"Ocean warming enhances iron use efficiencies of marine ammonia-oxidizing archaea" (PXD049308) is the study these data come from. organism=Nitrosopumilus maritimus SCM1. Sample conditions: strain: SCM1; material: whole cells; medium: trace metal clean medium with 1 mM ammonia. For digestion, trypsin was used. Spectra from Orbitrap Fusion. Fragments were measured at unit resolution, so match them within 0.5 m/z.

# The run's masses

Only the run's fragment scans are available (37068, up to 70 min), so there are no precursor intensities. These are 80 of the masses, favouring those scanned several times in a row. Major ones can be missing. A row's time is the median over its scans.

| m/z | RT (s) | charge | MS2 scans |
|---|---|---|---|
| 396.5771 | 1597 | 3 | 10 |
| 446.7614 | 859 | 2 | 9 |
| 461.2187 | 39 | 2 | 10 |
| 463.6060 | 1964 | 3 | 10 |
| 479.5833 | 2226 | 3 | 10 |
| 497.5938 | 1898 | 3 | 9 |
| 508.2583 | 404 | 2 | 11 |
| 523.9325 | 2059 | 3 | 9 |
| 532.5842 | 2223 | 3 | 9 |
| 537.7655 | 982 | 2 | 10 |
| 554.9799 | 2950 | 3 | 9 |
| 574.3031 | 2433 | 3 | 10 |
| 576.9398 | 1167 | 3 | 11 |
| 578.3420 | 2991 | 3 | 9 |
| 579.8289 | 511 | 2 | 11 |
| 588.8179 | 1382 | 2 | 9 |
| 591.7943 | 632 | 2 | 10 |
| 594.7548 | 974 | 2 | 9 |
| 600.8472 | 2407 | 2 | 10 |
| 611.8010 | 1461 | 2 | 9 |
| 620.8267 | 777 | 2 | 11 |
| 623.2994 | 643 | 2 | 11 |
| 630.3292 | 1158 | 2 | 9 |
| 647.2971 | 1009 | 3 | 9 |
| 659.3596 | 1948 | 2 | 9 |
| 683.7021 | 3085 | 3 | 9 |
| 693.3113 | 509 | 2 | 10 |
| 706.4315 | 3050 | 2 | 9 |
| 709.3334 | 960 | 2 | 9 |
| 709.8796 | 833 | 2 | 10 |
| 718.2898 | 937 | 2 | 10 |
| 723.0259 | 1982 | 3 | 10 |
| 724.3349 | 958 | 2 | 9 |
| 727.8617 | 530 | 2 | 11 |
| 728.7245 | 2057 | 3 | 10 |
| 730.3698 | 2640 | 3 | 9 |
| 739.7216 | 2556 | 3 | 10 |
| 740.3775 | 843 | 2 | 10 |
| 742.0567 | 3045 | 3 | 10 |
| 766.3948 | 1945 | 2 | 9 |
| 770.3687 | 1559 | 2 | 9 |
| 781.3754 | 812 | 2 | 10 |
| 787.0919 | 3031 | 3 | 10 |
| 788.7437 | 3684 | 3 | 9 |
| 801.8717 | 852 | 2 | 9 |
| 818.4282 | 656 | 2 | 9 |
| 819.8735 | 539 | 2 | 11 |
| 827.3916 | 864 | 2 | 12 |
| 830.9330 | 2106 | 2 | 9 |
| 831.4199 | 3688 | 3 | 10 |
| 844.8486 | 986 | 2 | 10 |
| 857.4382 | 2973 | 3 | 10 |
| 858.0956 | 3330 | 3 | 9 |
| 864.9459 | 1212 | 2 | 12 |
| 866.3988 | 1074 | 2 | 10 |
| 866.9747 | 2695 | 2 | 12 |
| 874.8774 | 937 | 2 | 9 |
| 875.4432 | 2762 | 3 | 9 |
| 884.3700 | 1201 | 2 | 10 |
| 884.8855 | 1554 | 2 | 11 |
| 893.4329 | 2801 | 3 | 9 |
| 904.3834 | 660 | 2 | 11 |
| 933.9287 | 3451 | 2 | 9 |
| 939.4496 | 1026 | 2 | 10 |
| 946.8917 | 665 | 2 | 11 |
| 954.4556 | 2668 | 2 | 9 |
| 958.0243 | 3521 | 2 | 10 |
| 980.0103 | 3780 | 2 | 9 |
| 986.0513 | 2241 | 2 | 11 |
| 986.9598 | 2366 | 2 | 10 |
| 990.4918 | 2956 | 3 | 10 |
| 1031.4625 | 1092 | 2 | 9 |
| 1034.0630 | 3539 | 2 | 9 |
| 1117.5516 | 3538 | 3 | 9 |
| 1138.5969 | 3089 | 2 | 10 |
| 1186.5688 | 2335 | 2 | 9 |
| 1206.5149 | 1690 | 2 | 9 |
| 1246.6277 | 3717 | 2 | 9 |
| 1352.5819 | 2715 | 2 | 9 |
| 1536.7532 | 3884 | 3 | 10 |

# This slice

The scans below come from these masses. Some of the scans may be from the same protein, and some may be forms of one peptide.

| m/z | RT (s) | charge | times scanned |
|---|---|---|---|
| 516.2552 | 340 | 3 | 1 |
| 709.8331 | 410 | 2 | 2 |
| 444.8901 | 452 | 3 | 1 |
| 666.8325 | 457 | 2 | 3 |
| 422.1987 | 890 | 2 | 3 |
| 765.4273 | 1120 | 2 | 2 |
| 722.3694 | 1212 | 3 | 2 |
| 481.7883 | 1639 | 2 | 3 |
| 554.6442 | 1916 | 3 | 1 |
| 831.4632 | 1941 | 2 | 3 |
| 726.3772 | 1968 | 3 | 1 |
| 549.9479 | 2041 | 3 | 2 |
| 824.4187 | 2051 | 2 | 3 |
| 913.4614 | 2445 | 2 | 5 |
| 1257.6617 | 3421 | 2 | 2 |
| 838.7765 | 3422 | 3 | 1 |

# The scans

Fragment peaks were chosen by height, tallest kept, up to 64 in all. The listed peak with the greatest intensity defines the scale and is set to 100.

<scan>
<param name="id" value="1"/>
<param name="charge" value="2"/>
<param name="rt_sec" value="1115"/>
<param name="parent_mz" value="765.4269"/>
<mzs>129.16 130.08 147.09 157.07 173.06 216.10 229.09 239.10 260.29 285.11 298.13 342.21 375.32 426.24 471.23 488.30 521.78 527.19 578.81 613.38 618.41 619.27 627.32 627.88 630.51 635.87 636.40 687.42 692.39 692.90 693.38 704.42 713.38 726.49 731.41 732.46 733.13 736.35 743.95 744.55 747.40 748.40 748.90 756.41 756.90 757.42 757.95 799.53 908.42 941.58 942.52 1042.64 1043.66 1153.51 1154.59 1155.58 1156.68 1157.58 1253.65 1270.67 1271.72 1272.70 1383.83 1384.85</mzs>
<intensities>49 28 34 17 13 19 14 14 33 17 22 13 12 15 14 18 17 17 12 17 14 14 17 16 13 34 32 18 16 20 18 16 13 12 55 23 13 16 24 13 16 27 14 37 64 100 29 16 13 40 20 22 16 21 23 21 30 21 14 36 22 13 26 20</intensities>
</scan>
Peak identities: a1 or y1-H2O 129.16 | y1 147.09 | y2 260.29 | y4-NH3 or b9(2+) 471.23 | y4 488.30 | b6-NH3 613.38 | b6 630.51 | b12(2+) 635.87 | y13(2+) 687.42 | b13(2+) 692.39 | b7-H2O 713.38 | b7 731.41 | b7 M+1 732.46 | p-H2O(2+) 756.90 | y7 799.53 | b9 941.58 | b9 M+1 942.52 | b10 1042.64 | b10 M+1 1043.66 | b11 1156.68 | b11 M+1 1157.58 | b12-NH3 1253.65 | b12 1270.67 | b12 M+1 1271.72 | b13 1383.83 | b13 M+1 1384.85
Matches:
1) RPFASATPLTNNIK: 99%

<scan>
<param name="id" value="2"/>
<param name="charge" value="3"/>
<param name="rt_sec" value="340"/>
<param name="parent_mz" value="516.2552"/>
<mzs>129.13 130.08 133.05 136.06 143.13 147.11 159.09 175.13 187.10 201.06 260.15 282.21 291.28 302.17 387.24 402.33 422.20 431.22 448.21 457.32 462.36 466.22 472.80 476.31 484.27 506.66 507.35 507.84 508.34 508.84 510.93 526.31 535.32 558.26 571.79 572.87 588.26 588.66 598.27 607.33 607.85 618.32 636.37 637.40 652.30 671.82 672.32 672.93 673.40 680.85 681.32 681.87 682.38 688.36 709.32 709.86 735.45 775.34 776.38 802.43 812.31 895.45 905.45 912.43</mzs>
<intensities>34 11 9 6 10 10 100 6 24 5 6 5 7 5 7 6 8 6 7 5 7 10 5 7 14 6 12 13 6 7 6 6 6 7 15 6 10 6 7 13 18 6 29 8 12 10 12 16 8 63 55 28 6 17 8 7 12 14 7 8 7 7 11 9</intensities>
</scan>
Peak identities: y1-H2O 129.13 | y1 147.11 | a2 159.09 | b2 187.10 | y4 476.31 | y10(2+) 571.79 | y11(2+) or a6 607.33 | y12-H2O(2+) 671.82 | y12(2+) 680.85 | y6 688.36 | y7 775.34 | y7 M+1 776.38 | y8 912.43
Matches:
1) SVFATEHSPDNSKK: 99%

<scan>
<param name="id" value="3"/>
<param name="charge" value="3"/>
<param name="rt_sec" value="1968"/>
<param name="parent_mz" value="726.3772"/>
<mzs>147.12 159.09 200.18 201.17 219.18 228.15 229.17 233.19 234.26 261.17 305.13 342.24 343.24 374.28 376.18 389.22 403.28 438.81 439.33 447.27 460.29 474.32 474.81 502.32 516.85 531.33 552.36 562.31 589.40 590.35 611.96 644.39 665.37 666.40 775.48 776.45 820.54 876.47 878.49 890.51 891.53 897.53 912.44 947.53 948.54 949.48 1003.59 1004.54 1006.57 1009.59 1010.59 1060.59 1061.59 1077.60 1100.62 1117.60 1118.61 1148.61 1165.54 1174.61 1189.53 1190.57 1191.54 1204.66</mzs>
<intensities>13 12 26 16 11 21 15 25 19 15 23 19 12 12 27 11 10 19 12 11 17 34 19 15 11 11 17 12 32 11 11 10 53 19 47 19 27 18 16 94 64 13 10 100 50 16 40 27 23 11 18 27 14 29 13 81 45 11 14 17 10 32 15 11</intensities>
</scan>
Peak identities: y1 147.12 | W immonium 159.09 | y3 374.28 | b9(2+) 438.81 | b10(2+) 474.32 | y4 502.32 | b6 552.36 | y5 589.40 | y5 M+1 590.35 | b13(2+) 644.39 | b7 665.37 | b7 M+1 666.40 | y6 775.48 | y6 M+1 776.45 | b9 876.47 | y7 890.51 | y7 M+1 891.53 | b10 947.53 | b10 M+1 948.54 | y8 1003.59 | y8 M+1 1004.54 | b11 1060.59 | b11 M+1 1061.59 | y9-NH3 1100.62 | y9 1117.60 | y9 M+1 1118.61 | b12 1174.61
Matches:
1) AAQSGHIPNAINIDWSQNLK: 99%

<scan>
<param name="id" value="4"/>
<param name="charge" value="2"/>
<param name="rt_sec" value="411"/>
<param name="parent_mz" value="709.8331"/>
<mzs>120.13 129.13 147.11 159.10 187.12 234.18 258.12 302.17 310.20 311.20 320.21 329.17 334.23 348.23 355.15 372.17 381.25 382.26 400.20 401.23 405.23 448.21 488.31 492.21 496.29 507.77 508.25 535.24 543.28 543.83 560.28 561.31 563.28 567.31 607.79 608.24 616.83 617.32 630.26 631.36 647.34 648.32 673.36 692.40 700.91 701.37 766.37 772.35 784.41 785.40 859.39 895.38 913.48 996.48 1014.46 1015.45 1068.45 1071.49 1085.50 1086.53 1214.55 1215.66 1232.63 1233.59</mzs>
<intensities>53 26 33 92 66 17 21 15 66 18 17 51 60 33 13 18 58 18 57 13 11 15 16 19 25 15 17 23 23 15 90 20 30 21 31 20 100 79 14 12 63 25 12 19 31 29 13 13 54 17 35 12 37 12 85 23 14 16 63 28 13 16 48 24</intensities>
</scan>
Relative to scan 2, this peptide measures about 128.09 Da lighter. Shared peaks include that scan's b2 and y1. Shifted by that mass, divided by the ion's charge: that scan's y4 to 348.23 (y3 here), y6 to 560.28 (y5 here), y7 to 647.34 (y6 here), y8 to 784.41 (y7 here), y10(2+) to 507.77 (y9(2+) here).
Peak identities: F immonium 120.13 | y1-H2O 129.13 | y1 147.11 | a2 159.10 | b2 187.12 | y2 234.18 | b3 334.23 | y3 348.23 | b4 405.23 | b5-H2O 488.31 | y9(2+) 507.77 | y5-NH3 or y10(2+) 543.28 | y5 560.28 | y5 M+1 561.31 | y11(2+) 616.83 | y6-NH3 630.26 | y6 647.34 | y6 M+1 648.32 | p-H2O(2+) 700.91 | y7-H2O 766.37 | b7 772.35 | y7 784.41 | y7 M+1 785.40 | b8 859.39 | y8-H2O 895.38 | y8 913.48 | y9-H2O 996.48 | y9 1014.46 | y9 M+1 1015.45 | y10-NH3 1068.45 | b10 1071.49 | y10 1085.50 | y10 M+1 1086.53 | y11-H2O 1214.55 | y11 1232.63 | y11 M+1 1233.59
Matches:
1) SVFATEHSPDNSK: 99%

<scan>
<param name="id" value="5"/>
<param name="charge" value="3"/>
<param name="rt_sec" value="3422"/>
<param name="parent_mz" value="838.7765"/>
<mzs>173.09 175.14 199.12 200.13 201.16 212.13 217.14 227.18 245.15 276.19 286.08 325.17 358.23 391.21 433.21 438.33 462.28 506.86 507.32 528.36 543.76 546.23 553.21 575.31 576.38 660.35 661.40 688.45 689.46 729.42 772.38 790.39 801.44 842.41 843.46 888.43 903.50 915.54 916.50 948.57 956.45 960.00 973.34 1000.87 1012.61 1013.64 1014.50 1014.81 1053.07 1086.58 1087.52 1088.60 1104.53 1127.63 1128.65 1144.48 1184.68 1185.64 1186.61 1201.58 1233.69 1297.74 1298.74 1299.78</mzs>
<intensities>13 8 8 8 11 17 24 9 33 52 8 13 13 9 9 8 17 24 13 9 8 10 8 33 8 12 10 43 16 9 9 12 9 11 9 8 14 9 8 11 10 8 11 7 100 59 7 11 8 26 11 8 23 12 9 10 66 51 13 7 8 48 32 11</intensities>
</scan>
Peak identities: y1 175.14 | a2 217.14 | b2-H2O 227.18 | b2 245.15 | y2 276.19 | b3 358.23 | y3 391.21 | y4 462.28 | y9(2+) 506.86 | b5-H2O 528.36 | b5 546.23 | y5 575.31 | y5 M+1 576.38 | y6 688.45 | y6 M+1 689.46 | b7-H2O 772.38 | b7 790.39 | y7 801.44 | b8 903.50 | y8 915.54 | y9 1012.61 | y9 M+1 1013.64 | b10-H2O 1086.58 | b10 1104.53 | y10 1127.63 | y10 M+1 1128.65 | y11 1184.68 | y11 M+1 1185.64 | y12 1297.74 | y12 M+1 1298.74
Matches:
1) MLISTDELNSILGDPNLILADTR: 99%

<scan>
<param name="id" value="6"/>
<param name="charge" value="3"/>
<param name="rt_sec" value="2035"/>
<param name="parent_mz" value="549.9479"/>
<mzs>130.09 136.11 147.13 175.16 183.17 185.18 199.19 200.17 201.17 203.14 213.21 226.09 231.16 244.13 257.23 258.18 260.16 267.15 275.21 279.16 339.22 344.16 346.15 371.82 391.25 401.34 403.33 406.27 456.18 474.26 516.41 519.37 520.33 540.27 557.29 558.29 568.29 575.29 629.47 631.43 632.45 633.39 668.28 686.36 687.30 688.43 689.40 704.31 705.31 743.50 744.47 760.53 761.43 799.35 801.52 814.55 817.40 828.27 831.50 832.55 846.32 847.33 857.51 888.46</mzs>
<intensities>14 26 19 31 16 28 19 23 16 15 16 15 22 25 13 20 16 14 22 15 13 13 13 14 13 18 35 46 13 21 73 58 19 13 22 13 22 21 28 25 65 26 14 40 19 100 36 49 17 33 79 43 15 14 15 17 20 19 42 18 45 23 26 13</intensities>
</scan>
Peak identities: y1-NH3 130.09 | y1 147.13 | a2 203.14 | b2 231.16 | y2-H2O 257.23 | y2-NH3 258.18 | y4(2+) 260.16 | y2 275.21 | b3 346.15 | y3 406.27 | b4-H2O 456.18 | b4 474.26 | y4 519.37 | y4 M+1 520.33 | b5-H2O 557.29 | b5 575.29 | y5 632.45 | y5 M+1 633.39 | b6-H2O 686.36 | b6 704.31 | b6 M+1 705.31 | y6-NH3 743.50 | y6 760.53 | y6 M+1 761.43 | y7-NH3 814.55 | b7 817.40 | y7 831.50 | y7 M+1 832.55 | b8 888.46
Matches:
1) TEDQTEIAQIIMQK: 99%

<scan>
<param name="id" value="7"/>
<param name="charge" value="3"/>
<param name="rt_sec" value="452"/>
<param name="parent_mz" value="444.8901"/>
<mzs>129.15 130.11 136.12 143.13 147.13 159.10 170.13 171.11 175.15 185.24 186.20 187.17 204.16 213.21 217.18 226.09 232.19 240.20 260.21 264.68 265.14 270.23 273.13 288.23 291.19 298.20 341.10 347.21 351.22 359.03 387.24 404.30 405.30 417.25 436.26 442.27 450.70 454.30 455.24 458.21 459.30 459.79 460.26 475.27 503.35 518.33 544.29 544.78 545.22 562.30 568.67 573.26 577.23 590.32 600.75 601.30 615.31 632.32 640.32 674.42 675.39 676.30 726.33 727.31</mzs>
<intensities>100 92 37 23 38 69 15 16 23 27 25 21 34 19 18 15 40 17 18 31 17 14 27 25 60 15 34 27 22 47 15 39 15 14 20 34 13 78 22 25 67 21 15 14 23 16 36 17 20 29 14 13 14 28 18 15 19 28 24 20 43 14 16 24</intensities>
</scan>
Peak identities: y1-H2O 129.15 | y1 147.13 | W immonium 159.10 | y2 260.21 | y3 347.21 | b5(2+) 351.22 | a3 359.03 | b3 or y4-NH3 387.24 | y4 404.30 | y4 M+1 405.30 | y5 518.33 | b4 573.26 | y6 632.32
Matches:
1) KEEWQNNGSLK: 99%

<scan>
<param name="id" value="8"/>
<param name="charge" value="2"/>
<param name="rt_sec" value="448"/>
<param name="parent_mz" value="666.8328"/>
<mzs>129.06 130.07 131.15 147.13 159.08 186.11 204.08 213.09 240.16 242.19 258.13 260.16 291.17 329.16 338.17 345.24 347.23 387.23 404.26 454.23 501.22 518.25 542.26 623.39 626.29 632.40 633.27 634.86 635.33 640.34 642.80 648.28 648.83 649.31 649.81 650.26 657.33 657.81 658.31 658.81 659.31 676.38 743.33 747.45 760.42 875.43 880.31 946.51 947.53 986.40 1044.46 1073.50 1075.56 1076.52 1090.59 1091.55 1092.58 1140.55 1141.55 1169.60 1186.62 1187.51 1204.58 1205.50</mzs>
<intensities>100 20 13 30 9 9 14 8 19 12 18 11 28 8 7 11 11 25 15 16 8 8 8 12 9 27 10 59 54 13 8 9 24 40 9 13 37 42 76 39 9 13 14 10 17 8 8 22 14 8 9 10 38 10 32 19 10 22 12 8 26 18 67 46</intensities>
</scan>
Same neutral mass as scan 7, at another charge and at about the same time. Shared peaks include scan 7's y1, y2, y3, y4, y5 and y6.
Peak identities: y1-H2O 129.06 | y1 147.13 | W immonium 159.08 | b2-H2O 240.16 | y2-H2O 242.19 | b2 258.13 | y2 260.16 | y3-H2O 329.16 | y3 347.23 | b3 387.23 | y4 404.26 | y5-NH3 501.22 | y5 518.25 | y6 632.40 | y6 M+1 633.27 | p-H2O(2+) 657.81 | y7 760.42 | y8 946.51 | y8 M+1 947.53 | b8 986.40 | b9 1073.50 | y9 1075.56 | y9 M+1 1076.52 | b10-NH3 1169.60 | b10 1186.62 | b10 M+1 1187.51 | y10 1204.58 | y10 M+1 1205.50
Matches:
1) KEEWQNNGSLK: 99%

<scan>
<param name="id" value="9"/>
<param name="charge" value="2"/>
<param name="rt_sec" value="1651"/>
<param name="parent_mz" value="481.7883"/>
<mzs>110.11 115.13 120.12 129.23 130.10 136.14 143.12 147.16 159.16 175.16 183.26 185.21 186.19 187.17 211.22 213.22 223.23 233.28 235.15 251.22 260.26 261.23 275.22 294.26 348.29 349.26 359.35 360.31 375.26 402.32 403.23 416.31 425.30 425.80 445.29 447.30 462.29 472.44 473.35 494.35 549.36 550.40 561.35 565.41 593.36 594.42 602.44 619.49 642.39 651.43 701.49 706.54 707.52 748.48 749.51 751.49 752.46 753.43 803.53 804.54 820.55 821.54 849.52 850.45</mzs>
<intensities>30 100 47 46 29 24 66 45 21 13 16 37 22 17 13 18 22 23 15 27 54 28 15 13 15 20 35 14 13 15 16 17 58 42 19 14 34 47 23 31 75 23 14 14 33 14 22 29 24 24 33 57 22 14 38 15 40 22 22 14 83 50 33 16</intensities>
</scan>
Peak identities: a2 115.13 | F immonium 120.12 | y1-H2O 129.23 | b2 143.12 | y1 147.16 | y2 260.26 | y3 359.35 | y4 472.44 | y5-NH3 602.44 | y5 619.49 | y6 706.54 | y6 M+1 707.52 | y7-NH3 803.53 | y7-NH3 M+1 804.54 | y7 820.55 | y7 M+1 821.54
Matches:
1) AANSFLVLK: 99%

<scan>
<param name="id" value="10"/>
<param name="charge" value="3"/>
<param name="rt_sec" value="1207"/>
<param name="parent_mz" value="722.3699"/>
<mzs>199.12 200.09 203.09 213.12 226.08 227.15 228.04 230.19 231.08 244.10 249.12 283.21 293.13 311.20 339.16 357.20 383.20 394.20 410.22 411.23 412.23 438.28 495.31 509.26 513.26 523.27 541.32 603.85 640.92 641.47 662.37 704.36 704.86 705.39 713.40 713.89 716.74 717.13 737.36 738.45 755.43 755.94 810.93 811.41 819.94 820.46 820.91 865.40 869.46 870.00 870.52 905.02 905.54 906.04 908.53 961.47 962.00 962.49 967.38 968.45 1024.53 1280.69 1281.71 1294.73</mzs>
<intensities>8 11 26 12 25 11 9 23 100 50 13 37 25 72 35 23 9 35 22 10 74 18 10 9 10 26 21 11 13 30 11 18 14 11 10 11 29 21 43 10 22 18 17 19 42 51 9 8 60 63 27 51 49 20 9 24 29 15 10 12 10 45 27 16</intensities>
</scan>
Peak identities: b2-H2O 226.08 | b2 244.10 | b3-H2O 339.16 | b3 357.20 | b4-H2O 410.22 | y4 438.28 | b5-H2O or b14(3+) 509.26 | y17(3+) 603.85 | y12(2+) 640.92 | y13(2+) 704.86 | p-H2O(3+) 716.74 | y7 737.36 | y7 M+1 738.45 | y14(2+) 755.43 | y15(2+) 819.94 | y8 865.40 | y16(2+) 869.46 | y17(2+) 905.02 | y18(2+) 962.00 | y12 1280.69 | y12 M+1 1281.71
Matches:
1) ENLAVETKPNGFKPSDFSGK: 99%

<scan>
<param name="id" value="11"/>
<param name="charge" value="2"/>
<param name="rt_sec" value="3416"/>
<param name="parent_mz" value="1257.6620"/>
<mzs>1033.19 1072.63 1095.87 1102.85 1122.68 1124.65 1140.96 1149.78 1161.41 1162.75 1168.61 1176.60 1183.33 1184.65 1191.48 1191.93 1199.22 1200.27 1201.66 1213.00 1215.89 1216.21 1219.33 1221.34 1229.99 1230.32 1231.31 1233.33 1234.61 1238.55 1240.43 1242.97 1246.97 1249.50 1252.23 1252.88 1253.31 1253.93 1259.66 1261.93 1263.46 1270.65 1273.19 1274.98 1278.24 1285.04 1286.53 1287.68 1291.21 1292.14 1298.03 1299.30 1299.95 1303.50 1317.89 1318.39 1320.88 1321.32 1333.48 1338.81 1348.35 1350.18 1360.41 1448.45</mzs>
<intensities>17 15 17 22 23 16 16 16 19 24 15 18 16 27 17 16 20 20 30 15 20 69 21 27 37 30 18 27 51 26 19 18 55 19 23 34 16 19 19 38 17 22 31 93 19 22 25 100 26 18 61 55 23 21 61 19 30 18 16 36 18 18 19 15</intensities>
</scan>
Peak identities: y11 1184.65
Matches:
1) MLISTDELNSILGDPNLILADTR: 60%
2) something else: 40%

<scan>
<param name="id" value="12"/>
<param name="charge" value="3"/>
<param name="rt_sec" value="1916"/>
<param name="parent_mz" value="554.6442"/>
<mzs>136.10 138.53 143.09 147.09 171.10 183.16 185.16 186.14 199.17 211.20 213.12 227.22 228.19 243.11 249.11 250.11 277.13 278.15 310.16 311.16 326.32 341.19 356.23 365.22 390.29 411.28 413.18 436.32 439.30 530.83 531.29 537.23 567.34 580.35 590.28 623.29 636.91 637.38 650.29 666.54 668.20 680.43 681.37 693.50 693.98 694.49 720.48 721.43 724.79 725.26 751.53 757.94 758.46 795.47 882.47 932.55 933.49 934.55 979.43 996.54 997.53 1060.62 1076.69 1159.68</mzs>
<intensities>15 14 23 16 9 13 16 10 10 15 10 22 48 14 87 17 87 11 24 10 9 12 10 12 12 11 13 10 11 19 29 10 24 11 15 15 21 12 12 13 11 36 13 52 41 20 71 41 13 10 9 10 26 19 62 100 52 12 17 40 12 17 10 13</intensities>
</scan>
Peak identities: Y immonium 136.10 | y1 147.09 | a2 249.11 | b2 277.13 | y2 310.16 | b3 390.29 | y3 439.30 | y9(2+) 530.83 | y10(2+) 580.35 | y5 623.29 | y11(2+) 636.91 | y12(2+) 693.50 | y6 720.48 | y6 M+1 721.43 | y13(2+) 757.94 | y8 932.55 | y8 M+1 933.49 | y9 1060.62 | y10 1159.68
Matches:
1) FEILVKPDPALEYK: 99%

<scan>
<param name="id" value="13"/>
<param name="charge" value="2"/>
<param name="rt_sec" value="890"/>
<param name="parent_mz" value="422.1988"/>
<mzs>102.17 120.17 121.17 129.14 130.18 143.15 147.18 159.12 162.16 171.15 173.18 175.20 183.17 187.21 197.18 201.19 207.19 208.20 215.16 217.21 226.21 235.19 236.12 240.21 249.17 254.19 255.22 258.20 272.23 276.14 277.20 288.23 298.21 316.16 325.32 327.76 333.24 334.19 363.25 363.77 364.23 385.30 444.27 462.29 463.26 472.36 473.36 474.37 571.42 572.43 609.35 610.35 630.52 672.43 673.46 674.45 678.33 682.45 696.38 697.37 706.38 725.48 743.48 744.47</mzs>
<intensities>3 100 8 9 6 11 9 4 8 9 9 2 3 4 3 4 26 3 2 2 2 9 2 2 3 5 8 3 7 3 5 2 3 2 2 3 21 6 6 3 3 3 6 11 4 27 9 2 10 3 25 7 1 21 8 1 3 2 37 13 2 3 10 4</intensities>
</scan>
Peak identities: y1-H2O 129.14 | y1 147.18 | a2 207.19 | b2-H2O 217.21 | b2 235.19 | y2-H2O 258.20 | y2 276.14 | y3-NH3 316.16 | y3 333.24 | y4-H2O 444.27 | y4 462.29 | y4 M+1 463.26 | y5 609.35 | y5 M+1 610.35 | y6-H2O 678.33 | y6 696.38 | b6 697.37
Matches:
1) FSFEGEK: 99%

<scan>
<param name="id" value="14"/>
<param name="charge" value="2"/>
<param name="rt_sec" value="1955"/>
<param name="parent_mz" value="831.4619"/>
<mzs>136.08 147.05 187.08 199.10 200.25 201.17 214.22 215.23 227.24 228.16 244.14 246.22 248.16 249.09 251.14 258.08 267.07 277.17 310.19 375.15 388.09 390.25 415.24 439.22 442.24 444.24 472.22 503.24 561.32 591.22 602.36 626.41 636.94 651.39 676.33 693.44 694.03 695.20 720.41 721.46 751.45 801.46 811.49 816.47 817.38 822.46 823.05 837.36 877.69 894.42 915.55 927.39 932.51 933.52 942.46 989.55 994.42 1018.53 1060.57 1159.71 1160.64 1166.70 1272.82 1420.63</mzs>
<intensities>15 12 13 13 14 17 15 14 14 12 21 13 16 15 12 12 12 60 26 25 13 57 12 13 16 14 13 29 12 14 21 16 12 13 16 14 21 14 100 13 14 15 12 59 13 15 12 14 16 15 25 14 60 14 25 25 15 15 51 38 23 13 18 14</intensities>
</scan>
Same neutral mass as scan 12, at another charge. Shared peaks include that scan's y2, y3, y6, y8, y9, y10, y11(2+) and y12(2+).
Peak identities: Y immonium 136.08 | y1 147.05 | b2 277.17 | y2 310.19 | b3 390.25 | y3 439.22 | b4 503.24 | b5 602.36 | y11(2+) 636.94 | y12(2+) 693.44 | y6 720.41 | y6 M+1 721.46 | p-H2O(2+) 822.46 | y8 932.51 | y8 M+1 933.52 | b8 942.46 | y9 1060.57 | y10 1159.71 | y10 M+1 1160.64 | y11 1272.82
Matches:
1) FEILVKPDPALEYK: 99%

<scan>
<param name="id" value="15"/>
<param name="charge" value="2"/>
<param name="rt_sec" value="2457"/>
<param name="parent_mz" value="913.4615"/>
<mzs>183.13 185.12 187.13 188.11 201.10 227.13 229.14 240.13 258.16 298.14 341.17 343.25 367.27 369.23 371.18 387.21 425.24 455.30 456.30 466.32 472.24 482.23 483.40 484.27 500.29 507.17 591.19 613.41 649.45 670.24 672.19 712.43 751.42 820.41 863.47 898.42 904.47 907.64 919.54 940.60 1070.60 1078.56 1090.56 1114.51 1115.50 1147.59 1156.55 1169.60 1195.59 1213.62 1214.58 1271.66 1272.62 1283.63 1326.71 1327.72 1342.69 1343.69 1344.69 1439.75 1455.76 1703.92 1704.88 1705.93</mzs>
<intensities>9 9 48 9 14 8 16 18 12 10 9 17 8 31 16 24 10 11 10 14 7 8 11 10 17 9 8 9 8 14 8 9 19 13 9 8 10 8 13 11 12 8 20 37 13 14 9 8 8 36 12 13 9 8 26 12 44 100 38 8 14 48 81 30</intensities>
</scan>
Peak identities: y2-NH3 187.13 | a2 201.10 | b2 229.14 | b3-H2O 298.14 | b4-H2O 369.23 | b4 387.21 | a5 472.24 | b5-H2O 482.23 | b5 500.29 | y5 507.17 | b6 613.41 | y6 670.24 | b7 712.43 | y8 898.42 | p-H2O(2+) 904.47 | y10 1114.51 | y10 M+1 1115.50 | b11 1156.55 | y11-H2O 1195.59 | y11 1213.62 | y11 M+1 1214.58 | y12 1326.71 | y12 M+1 1327.72 | y13 1439.75
Matches:
1) DISAILVSEDIYTDSGK: 99%

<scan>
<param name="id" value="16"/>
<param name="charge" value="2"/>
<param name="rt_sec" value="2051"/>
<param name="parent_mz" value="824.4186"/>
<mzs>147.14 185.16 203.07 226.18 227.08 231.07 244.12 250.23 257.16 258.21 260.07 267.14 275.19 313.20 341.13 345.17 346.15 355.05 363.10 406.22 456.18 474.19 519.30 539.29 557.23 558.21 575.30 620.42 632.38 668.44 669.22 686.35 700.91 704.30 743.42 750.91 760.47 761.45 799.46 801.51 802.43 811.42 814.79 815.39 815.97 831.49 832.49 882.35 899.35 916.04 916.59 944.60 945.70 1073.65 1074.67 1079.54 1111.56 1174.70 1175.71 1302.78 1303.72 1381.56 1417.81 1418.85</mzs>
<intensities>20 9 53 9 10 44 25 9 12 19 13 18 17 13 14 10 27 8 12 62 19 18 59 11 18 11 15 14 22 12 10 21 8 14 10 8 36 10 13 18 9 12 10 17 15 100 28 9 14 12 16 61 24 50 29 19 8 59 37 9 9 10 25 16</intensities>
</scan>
The same neutral mass as scan 6, in a different charge state and at about the same time. Shared peaks include scan 6's b6, y1, y2, y3, y4, y5, y6 and y7.
Peak identities: y1 147.14 | a2 203.07 | b2 231.07 | y2-H2O 257.16 | y2-NH3 258.21 | y2 275.19 | b3 346.15 | y3 406.22 | b4-H2O 456.18 | b4 474.19 | y4 519.30 | b5-H2O 557.23 | b5 575.30 | y5 632.38 | b6-H2O 686.35 | b6 704.30 | y6-NH3 743.42 | y6 760.47 | y6 M+1 761.45 | b7-H2O 799.46 | p-H2O(2+) 815.39 | y7 831.49 | y7 M+1 832.49 | y8 944.60 | y8 M+1 945.70 | y9 1073.65 | y9 M+1 1074.67 | b10-H2O 1111.56 | y10 1174.70 | y10 M+1 1175.71 | y11 1302.78 | y11 M+1 1303.72 | y12 1417.81 | y12 M+1 1418.85
Matches:
1) TEDQTEIAQIIMQK: 99%

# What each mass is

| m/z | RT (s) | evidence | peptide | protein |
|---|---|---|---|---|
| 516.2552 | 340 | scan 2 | SVFATEHSPDNSKK | H/ACA RNA-protein complex component Gar1 (A9A201) |
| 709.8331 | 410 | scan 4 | SVFATEHSPDNSK | H/ACA RNA-protein complex component Gar1 (A9A201) |
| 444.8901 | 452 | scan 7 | KEEWQNNGSLK | Shwachman-Bodian-Diamond syndrome protein (A9A5C7) |
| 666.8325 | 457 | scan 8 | KEEWQNNGSLK | Shwachman-Bodian-Diamond syndrome protein (A9A5C7) |
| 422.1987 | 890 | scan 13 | FSFEGEK | Shwachman-Bodian-Diamond syndrome protein (A9A5C7) |
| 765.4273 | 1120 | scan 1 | RPFASATPLTNNIK | H/ACA RNA-protein complex component Gar1 (A9A201) |
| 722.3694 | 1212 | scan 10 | ENLAVETKPNGFKPSDFSGK | Rhodanese domain protein (A9A2R6) |
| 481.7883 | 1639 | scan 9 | AANSFLVLK | Rhodanese domain protein (A9A2R6) |
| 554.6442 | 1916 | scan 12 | FEILVKPDPALEYK | Shwachman-Bodian-Diamond syndrome protein (A9A5C7) |
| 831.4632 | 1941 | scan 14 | FEILVKPDPALEYK | Shwachman-Bodian-Diamond syndrome protein (A9A5C7) |
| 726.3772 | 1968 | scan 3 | AAQSGHIPNAINIDWSQNLK | Rhodanese domain protein (A9A2R6) |
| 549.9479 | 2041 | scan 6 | TEDQTEIAQIIMQK | Shwachman-Bodian-Diamond syndrome protein (A9A5C7) |
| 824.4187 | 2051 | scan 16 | TEDQTEIAQIIMQK | Shwachman-Bodian-Diamond syndrome protein (A9A5C7) |
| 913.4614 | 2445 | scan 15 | DISAILVSEDIYTDSGK | Shwachman-Bodian-Diamond syndrome protein (A9A5C7) |
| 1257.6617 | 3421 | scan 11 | MLISTDELNSILGDPNLILADTR (uncertain) | Rhodanese domain protein (A9A2R6), if the peptide is right |
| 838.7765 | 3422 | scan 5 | MLISTDELNSILGDPNLILADTR | Rhodanese domain protein (A9A2R6) |

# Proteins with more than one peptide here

- Scans 1, 2 and 4: 3 peptides of H/ACA RNA-protein complex component Gar1 (Nmar_0518, A9A201). These scans cover residues 43-56 and 62-75 of its 82 residues.
- Scans 3, 5, 9 and 10: 4 peptides of Rhodanese domain protein (Nmar_1697, A9A2R6). These scans cover residues 1-23, 115-134, 171-190 and 223-231 of its 258 residues. Scan 11 may belong here too.
- Scans 6, 7, 8, 12, 13, 14, 15 and 16: 5 peptides of Shwachman-Bodian-Diamond syndrome protein (Nmar_0430, A9A5C7). These scans cover residues 9-29, 35-51, 66-79 and 187-197 of its 228 residues.